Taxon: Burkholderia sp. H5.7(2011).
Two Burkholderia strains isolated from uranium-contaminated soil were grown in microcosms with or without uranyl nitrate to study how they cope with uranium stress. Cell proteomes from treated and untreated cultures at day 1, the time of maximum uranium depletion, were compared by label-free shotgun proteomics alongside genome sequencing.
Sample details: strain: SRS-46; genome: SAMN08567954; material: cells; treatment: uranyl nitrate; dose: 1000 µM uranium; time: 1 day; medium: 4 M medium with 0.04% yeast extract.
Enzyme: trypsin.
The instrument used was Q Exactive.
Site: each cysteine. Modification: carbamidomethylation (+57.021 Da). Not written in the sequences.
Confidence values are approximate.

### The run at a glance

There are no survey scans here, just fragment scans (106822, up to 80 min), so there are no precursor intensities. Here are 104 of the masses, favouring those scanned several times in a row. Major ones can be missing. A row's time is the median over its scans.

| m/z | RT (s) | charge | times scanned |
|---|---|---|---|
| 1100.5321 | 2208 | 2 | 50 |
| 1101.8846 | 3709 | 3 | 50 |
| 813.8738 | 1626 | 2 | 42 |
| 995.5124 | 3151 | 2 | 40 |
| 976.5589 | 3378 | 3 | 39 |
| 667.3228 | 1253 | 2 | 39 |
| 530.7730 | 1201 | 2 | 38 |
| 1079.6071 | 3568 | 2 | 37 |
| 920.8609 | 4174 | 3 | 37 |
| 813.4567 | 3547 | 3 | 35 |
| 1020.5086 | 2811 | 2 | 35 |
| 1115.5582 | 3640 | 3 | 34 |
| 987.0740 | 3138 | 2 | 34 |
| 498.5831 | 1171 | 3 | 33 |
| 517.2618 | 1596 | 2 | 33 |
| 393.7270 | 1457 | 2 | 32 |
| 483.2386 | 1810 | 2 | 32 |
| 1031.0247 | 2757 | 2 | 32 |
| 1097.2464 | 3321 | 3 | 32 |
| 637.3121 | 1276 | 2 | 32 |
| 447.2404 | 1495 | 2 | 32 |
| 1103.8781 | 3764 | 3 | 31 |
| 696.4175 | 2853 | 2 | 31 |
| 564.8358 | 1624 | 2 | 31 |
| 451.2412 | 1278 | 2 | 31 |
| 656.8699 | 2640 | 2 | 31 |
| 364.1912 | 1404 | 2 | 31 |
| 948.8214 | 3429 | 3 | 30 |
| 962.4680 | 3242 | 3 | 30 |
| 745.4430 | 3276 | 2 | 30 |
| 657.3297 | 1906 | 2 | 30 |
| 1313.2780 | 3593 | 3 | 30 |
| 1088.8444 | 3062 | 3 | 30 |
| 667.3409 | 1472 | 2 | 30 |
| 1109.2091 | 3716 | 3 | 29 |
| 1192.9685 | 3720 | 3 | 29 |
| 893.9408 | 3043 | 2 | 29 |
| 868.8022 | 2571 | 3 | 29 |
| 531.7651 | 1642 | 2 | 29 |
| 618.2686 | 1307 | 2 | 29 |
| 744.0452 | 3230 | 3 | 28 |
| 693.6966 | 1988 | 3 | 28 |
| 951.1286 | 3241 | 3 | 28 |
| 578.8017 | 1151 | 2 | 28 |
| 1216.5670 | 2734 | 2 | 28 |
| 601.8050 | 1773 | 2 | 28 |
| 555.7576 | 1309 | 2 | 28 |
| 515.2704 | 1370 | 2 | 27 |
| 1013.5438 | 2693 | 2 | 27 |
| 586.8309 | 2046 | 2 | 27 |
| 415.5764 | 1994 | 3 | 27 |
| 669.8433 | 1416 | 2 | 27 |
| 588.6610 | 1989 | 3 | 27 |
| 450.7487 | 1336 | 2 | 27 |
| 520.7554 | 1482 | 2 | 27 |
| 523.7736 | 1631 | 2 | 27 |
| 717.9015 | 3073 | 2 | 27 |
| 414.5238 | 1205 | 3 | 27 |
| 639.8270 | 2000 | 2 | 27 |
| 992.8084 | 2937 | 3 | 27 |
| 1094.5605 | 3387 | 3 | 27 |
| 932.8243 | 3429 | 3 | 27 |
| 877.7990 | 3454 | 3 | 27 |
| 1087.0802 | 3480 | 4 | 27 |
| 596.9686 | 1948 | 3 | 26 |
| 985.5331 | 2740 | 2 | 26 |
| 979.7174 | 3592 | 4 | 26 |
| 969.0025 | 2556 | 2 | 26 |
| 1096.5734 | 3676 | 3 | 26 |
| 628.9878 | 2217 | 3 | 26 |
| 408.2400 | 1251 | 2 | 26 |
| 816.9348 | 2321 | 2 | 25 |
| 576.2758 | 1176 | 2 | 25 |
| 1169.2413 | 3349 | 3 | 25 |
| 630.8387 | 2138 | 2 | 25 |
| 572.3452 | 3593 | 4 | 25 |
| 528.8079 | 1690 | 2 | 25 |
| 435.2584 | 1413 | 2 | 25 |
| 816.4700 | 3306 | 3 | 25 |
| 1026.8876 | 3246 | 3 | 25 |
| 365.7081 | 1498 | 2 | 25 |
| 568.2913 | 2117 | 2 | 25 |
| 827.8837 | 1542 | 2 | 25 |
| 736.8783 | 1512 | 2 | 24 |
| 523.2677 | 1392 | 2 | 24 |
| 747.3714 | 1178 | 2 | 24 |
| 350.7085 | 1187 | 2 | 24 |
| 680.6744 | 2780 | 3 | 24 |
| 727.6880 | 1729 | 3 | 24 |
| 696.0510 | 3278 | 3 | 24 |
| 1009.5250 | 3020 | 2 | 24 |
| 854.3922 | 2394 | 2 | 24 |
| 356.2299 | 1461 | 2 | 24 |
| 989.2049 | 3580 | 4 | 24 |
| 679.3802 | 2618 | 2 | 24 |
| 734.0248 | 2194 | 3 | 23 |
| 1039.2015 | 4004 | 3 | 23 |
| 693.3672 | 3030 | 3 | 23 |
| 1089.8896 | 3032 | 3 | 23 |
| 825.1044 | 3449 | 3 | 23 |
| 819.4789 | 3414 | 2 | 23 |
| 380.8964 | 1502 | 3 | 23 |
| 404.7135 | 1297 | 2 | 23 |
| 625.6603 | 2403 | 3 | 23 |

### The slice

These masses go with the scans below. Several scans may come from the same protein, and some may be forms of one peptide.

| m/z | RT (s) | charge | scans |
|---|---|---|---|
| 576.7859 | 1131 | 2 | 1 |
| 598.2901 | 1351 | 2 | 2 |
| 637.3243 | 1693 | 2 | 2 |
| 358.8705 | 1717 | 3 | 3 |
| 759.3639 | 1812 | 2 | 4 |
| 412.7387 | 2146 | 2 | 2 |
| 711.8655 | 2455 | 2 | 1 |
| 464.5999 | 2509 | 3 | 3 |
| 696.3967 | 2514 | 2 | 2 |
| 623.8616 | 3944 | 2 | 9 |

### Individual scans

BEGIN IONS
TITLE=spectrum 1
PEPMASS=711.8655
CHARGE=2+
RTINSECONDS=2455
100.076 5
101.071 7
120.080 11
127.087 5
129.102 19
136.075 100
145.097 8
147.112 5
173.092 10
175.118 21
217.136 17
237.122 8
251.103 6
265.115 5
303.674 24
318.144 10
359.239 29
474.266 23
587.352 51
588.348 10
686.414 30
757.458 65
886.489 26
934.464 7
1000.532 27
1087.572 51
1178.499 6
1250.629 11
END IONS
Possible peptides:
  ATYSNEAVLDALR (prob. 99%)
From: Uncharacterized protein (CO711_16240, A0ABN5CXH0, Burkholderia cepacia)
Annotated peaks:
ion	m/z
immonium Y	136.08
a2	145.10
b2	173.09
y1	175.12
int TY-CO	237.12
int YS	251.10
int TY	265.12
b3-H2O	318.14
y3	359.24
y4	474.27
y5	587.35
y6	686.41
y7	757.46
y8	886.49
y9	1000.53
y10	1087.57
y11	1250.63

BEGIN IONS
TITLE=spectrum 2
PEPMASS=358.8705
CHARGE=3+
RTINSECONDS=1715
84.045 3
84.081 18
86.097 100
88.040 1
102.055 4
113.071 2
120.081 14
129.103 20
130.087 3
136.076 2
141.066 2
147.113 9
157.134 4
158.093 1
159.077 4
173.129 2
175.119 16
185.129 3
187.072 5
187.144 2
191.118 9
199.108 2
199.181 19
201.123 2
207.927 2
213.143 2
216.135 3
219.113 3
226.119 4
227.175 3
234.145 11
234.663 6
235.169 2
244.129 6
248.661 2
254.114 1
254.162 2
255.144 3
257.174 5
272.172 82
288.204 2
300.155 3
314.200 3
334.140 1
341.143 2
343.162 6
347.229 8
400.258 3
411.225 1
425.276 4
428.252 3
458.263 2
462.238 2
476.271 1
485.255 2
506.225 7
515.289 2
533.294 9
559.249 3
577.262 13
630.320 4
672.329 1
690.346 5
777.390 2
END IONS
Possible peptides:
  LIAFDKDPR (prob. 99%)
From: Ribosomal RNA small subunit methyltransferase H (rsmH, A0ABD4E5L9, Burkholderia ubonensis)
Annotated peaks:
ion	m/z
immonium K-NH3	84.08
immonium L/I	86.10
immonium D	88.04
immonium F	120.08
int IA-CO	157.13
y1-NH3	158.09
y1	175.12
int IA	185.13
int AF-CO	191.12
a2	199.18
int DK-CO	216.14
int AF	219.11
b2	227.18
int DK	244.13
y2-H2O	254.16
y2-NH3	255.14
y2	272.17
int AFD	334.14
int AFDK	462.24
int FDKD	506.23
y4	515.29
y5	630.32
y6	777.39

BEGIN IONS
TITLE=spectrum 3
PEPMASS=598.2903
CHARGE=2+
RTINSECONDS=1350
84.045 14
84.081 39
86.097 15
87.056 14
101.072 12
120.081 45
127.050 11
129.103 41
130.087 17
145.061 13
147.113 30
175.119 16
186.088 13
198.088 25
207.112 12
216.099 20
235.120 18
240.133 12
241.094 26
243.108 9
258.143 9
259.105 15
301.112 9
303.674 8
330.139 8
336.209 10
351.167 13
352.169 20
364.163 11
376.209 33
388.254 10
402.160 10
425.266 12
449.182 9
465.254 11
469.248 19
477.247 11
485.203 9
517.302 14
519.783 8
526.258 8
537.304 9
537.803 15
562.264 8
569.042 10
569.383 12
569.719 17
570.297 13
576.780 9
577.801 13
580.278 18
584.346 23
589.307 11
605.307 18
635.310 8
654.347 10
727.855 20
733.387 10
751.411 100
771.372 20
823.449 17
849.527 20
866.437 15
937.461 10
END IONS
Possible peptides:
  (carb)-TNADPHELQK (prob. 90%)
From: Ubiquinone biosynthesis O-methyltransferase (ubiG, A0AAE8T7C4, Burkholderia cepacia)
Annotated peaks:
ion	m/z
immonium E-H2O	84.05
immonium K-NH3	84.08
immonium L/I	86.10
immonium N	87.06
immonium Q	101.07
y1-H2O	129.10
y1-NH3	130.09
b1	145.06
y1	147.11
b2-H2O	241.09
y2-NH3	258.14
b2	259.11
int NAD	301.11
b3	330.14
int PHE	364.16
y6++	376.21
y3	388.25
y8++	469.25
int PHEL	477.25
y4	517.30
y9++	526.26
int PHELQ	605.31
y5	654.35
y6-H2O	733.39
y6	751.41
y7	866.44
y8	937.46

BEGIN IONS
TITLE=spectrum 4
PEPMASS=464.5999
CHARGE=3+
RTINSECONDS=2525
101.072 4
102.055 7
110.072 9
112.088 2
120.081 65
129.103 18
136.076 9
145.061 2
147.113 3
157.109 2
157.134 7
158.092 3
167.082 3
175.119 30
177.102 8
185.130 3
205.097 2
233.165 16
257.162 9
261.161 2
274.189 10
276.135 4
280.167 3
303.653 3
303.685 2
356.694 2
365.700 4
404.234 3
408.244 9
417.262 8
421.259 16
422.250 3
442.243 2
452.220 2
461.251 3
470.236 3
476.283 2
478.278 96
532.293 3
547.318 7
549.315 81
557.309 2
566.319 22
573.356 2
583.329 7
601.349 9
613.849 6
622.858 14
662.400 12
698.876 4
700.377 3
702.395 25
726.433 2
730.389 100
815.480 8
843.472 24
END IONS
Possible peptides:
  FIRPSELAGFVR (prob. 99%)
From: Ubiquinone biosynthesis O-methyltransferase (ubiG, A0AAE8T7C4, Burkholderia cepacia)
Annotated peaks:
ion	m/z
immonium E	102.06
immonium R-NH3	112.09
immonium F	120.08
y1-H2O	157.11
int LA-CO	157.13
y1-NH3	158.09
y1	175.12
int GF-CO	177.10
int LA	185.13
int GF	205.10
a2	233.17
y2-NH3	257.16
b2	261.16
y2	274.19
int AGF	276.14
b6-H2O++	356.69
b6++	365.70
y3-NH3	404.23
b3	417.26
y3	421.26
y4-NH3	461.25
int RPSE	470.24
y4	478.28
y5-NH3	532.29
y5	549.32
y10-H2O++	557.31
y10++	566.32
a5	573.36
b5	601.35
y11-H2O++	613.85
y11++	622.86
y6	662.40
a6	702.40
b6	730.39
a7	815.48
b7	843.47

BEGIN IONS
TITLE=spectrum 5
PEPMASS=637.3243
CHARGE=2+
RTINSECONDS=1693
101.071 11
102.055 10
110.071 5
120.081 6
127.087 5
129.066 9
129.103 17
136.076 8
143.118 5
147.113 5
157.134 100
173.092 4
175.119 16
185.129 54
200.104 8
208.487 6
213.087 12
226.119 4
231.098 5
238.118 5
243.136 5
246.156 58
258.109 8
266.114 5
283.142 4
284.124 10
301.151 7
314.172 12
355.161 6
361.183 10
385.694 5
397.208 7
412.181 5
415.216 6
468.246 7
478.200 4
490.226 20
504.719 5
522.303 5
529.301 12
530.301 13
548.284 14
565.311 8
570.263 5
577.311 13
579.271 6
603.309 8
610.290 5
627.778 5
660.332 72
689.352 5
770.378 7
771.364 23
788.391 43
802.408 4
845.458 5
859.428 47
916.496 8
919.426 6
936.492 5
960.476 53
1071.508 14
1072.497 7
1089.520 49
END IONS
Possible peptides:
  AIETAQGIEDAR (prob. 99%)
From: Ribosomal RNA small subunit methyltransferase H (rsmH, A0ABD4E5L9, Burkholderia ubonensis)
Annotated peaks:
ion	m/z
immonium Q	101.07
immonium E	102.06
a2	157.13
int TA	173.09
y1	175.12
b2	185.13
int AQ	200.10
int ET-H2O	213.09
int ET	231.10
int IE	243.14
y2	246.16
int TAQ-H2O	283.14
int TAQ	301.15
b3	314.17
y3	361.18
y7-H2O++	385.69
b4-H2O	397.21
b4	415.22
b5-H2O	468.25
y4	490.23
y5	603.31
y6	660.33
y7-H2O	770.38
y7-NH3	771.36
y7	788.39
y8	859.43
y9	960.48
y10-H2O	1071.51
y10-NH3	1072.50
y10	1089.52

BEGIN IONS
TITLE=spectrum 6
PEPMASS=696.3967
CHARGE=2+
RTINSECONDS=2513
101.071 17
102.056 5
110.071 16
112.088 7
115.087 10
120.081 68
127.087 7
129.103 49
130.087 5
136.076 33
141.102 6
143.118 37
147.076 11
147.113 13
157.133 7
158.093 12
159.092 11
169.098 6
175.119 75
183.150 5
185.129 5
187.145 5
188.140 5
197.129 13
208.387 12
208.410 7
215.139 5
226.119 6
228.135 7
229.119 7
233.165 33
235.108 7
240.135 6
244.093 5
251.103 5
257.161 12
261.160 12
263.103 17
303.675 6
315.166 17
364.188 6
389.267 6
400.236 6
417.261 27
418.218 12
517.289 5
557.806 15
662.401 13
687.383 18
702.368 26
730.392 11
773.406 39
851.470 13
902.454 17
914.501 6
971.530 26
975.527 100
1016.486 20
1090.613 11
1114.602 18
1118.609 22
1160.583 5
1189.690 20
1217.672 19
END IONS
Same neutral mass as scan 4, at another charge and at about the same time. Shared peaks include that scan's b2, b3, b6, y1 and y6.
Possible peptides:
  FIRPSELAGFVR (prob. 99%)
From: Ubiquinone biosynthesis O-methyltransferase (ubiG, A0AAE8T7C4, Burkholderia cepacia)
Annotated peaks:
ion	m/z
immonium E	102.06
immonium R-NH3	112.09
immonium F	120.08
int LA-CO	157.13
y1-NH3	158.09
y1	175.12
int LA	185.13
a2	233.17
y2-NH3	257.16
b2	261.16
a3	389.27
b3-NH3	400.24
b3	417.26
y10-NH3++	557.81
y6	662.40
precursor-H2O++	687.38
b6	730.39
b8	914.50
b9	971.53
y9	975.53
a10	1090.61
y10-NH3	1114.60
b10	1118.61
b11	1217.67

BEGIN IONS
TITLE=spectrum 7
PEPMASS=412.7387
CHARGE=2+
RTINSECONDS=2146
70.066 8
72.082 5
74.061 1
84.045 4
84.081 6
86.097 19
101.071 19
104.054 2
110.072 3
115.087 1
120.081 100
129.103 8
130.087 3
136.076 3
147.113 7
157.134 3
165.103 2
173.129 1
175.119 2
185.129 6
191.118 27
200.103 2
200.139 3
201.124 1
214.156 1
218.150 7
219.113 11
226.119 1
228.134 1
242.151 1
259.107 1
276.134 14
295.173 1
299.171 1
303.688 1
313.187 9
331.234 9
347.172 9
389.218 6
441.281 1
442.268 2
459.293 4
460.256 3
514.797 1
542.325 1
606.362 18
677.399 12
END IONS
Possible peptides:
  FAFQIAK (prob. 99%)
From: Ribosomal RNA small subunit methyltransferase H (rsmH, A0ABD4E5L9, Burkholderia ubonensis)
Annotated peaks:
ion	m/z
immonium Q-NH3	84.05
immonium K-NH3	84.08
immonium L/I	86.10
immonium Q	101.07
immonium F	120.08
y1-H2O	129.10
y1-NH3	130.09
y1	147.11
int IA-CO	157.13
int IA	185.13
a2	191.12
y2-H2O	200.14
y2-NH3	201.12
int QI-CO	214.16
y2	218.15
b2	219.11
int QI	242.15
int FQ	276.13
y5-NH3++	295.17
y5++	303.69
int QIA	313.19
y3	331.23
int AFQ	347.17
int FQI	389.22
y4-H2O	441.28
y4-NH3	442.27
y4	459.29
int AFQI	460.26
y5	606.36
y6	677.40

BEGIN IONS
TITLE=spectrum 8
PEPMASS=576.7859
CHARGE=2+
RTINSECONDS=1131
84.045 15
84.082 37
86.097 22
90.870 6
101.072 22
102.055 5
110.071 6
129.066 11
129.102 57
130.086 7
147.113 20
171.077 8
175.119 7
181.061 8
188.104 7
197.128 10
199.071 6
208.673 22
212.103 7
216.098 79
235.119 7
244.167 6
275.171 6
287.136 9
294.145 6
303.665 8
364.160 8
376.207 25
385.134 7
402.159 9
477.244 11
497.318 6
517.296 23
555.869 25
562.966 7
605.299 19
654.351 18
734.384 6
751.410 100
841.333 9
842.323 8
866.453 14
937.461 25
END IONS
Against scan 3, this peptide measures about 43.01 Da lighter. Shared peaks include that scan's y1, y4, y5, y6, y6++, y7 and y8. Shifted by that mass: that scan's b2 to 216.10, b3 to 287.14.
Possible peptides:
  TNADPHELQK (prob. 99%)
From: Ubiquinone biosynthesis O-methyltransferase (ubiG, A0AAE8T7C4, Burkholderia cepacia)
Annotated peaks:
ion	m/z
immonium E-H2O	84.05
immonium K-NH3	84.08
immonium L/I	86.10
immonium Q	101.07
immonium E	102.06
immonium H	110.07
y1-H2O	129.10
y1-NH3	130.09
y1	147.11
a2	188.10
b2-NH3	199.07
b2	216.10
int PH	235.12
y2	275.17
b3	287.14
int PHE	364.16
y6++	376.21
b4-NH3	385.13
b4	402.16
int PHEL	477.24
y4	517.30
int PHELQ	605.30
y5	654.35
y6-NH3	734.38
y6	751.41
y7	866.45
y8	937.46

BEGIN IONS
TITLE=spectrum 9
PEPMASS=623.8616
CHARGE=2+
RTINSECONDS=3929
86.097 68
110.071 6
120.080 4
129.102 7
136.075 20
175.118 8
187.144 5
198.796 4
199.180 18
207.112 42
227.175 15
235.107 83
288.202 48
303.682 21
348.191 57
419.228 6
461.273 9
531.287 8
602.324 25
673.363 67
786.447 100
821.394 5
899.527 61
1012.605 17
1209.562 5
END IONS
Possible peptides: no peptide assigned

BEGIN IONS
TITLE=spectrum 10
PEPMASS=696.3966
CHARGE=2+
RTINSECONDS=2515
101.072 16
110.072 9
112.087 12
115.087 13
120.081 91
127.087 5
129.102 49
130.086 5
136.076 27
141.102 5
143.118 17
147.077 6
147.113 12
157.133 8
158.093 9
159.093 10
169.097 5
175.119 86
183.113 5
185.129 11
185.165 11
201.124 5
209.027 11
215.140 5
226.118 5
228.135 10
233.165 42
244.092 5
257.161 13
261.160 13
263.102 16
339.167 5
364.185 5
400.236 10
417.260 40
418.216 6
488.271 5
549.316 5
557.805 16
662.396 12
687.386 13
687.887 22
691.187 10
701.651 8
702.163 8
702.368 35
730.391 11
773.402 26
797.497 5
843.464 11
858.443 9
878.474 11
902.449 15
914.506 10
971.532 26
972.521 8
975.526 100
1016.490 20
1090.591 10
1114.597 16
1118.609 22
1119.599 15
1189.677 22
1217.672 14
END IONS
Same precursor as scan 6 and at about the same time. Recurring here: scan 6's b6, b8, b9, b10, b11, y1, y6 and y9.
Possible peptides:
  FIRPSELAGFVR (prob. 99%)
From: Ubiquinone biosynthesis O-methyltransferase (ubiG, A0AAE8T7C4, Burkholderia cepacia)
Annotated peaks:
ion	m/z
immonium R-NH3	112.09
immonium F	120.08
int LA-CO	157.13
y1-NH3	158.09
y1	175.12
int LA	185.13
a2	233.17
y2-NH3	257.16
b2	261.16
b3-NH3	400.24
b3	417.26
y9++	488.27
y5	549.32
y10-NH3++	557.81
y6	662.40
precursor-H2O++	687.39
precursor-NH3++	687.89
b6	730.39
b7	843.46
y8	878.47
b8	914.51
b9	971.53
y9	975.53
y10-NH3	1114.60
b10	1118.61
a11	1189.68
b11	1217.67

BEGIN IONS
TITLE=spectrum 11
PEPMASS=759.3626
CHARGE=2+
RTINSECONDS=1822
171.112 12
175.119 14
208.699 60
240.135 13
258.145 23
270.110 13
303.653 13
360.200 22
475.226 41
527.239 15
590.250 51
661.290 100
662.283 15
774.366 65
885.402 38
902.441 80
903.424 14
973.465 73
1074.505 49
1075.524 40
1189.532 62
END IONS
Possible peptides:
  LGSADTAQLADDANR (prob. 99%)
From: DNA alkylation response protein (WK57_00630, A0AA40R9L0, Burkholderia ubonensis)
Annotated peaks:
ion	m/z
b2	171.11
y1	175.12
b3-H2O	240.14
b3	258.15
y3	360.20
y4	475.23
b6-H2O	527.24
y5	590.25
y6	661.29
y7	774.37
y8-NH3	885.40
y8	902.44
y9	973.47
y10	1074.51
y11	1189.53

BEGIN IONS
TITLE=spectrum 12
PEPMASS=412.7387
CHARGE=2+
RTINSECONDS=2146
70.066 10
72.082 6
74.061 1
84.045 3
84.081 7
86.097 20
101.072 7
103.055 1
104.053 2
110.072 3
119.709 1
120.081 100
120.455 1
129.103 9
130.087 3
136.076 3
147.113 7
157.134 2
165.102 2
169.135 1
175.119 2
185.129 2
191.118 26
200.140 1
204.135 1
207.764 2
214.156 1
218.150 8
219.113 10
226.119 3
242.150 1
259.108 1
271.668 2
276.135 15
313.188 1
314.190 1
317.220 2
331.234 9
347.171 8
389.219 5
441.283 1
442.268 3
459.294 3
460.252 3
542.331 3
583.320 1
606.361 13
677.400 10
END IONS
Same precursor as scan 7 and at about the same time. The peaks in common include that scan's b2, y1, y2, y3, y4, y5 and y6.
Possible peptides:
  FAFQIAK (prob. 99%)
From: Ribosomal RNA small subunit methyltransferase H (rsmH, A0ABD4E5L9, Burkholderia ubonensis)
Annotated peaks:
ion	m/z
immonium Q-NH3	84.05
immonium K-NH3	84.08
immonium L/I	86.10
immonium Q	101.07
immonium F	120.08
y1-H2O	129.10
y1-NH3	130.09
y1	147.11
int IA-CO	157.13
int IA	185.13
a2	191.12
y2-H2O	200.14
int QI-CO	214.16
y2	218.15
b2	219.11
int QI	242.15
int FQ	276.14
int QIA	313.19
y3	331.23
int AFQ	347.17
int FQI	389.22
y4-H2O	441.28
y4-NH3	442.27
y4	459.29
y5	606.36
y6	677.40

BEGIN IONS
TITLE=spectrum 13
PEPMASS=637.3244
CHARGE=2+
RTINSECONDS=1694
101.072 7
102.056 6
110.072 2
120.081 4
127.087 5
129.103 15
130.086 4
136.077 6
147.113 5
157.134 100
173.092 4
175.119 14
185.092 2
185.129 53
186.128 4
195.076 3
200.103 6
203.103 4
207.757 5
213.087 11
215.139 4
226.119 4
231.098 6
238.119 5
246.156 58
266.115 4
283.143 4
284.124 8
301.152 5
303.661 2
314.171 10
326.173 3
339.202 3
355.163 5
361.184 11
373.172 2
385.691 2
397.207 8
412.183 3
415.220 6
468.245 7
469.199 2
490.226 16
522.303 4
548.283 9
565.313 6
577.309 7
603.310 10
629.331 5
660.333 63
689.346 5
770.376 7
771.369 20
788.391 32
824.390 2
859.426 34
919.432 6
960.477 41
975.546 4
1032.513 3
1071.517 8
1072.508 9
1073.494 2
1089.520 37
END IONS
The same precursor as scan 5 and at about the same time. Shared peaks include that scan's y3, y4, y5, y6, y7, y8, y9 and y10.
Possible peptides:
  AIETAQGIEDAR (prob. 99%)
From: Ribosomal RNA small subunit methyltransferase H (rsmH, A0ABD4E5L9, Burkholderia ubonensis)
Annotated peaks:
ion	m/z
immonium Q	101.07
immonium E	102.06
a2	157.13
int TA	173.09
y1	175.12
b2	185.13
int AQ	200.10
int ET-CO	203.10
int ET-H2O	213.09
int ET	231.10
y2	246.16
int TAQ	301.15
b3	314.17
y3	361.18
y7-H2O++	385.69
b4-H2O	397.21
b4	415.22
b5-H2O	468.25
y4	490.23
y5	603.31
y6	660.33
y7-H2O	770.38
y7-NH3	771.37
y7	788.39
y8	859.43
y9	960.48
y10-H2O	1071.52
y10	1089.52

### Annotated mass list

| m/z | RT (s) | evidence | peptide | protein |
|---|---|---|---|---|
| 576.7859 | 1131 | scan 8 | TNADPHELQK | ubiG |
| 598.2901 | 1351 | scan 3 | (carb)-TNADPHELQK | ubiG |
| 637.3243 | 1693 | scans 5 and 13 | AIETAQGIEDAR | rsmH |
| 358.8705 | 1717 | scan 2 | LIAFDKDPR | rsmH |
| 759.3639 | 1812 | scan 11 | LGSADTAQLADDANR | DNA alkylation response protein (A0AA40R9L0) |
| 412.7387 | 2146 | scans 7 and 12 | FAFQIAK | rsmH |
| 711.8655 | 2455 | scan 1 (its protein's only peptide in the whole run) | ATYSNEAVLDALR | Uncharacterized protein (A0ABN5CXH0) (rests on one peptide) |
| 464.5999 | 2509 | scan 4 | FIRPSELAGFVR | ubiG |
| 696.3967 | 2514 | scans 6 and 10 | FIRPSELAGFVR | ubiG |
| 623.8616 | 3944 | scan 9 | not assigned | - |

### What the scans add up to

- Scans 2, 5, 7, 12 and 13: 3 peptides of Ribosomal RNA small subunit methyltransferase H (rsmH, A0ABD4E5L9, Burkholderia ubonensis). These scans cover residues 51-71 and 159-165 of its 313 residues.
- Scans 3, 4, 6, 8 and 10: 2 peptides of Ubiquinone biosynthesis O-methyltransferase (ubiG, A0AAE8T7C4, Burkholderia cepacia). These scans cover residues 2-11 and 182-193 of its 232 residues.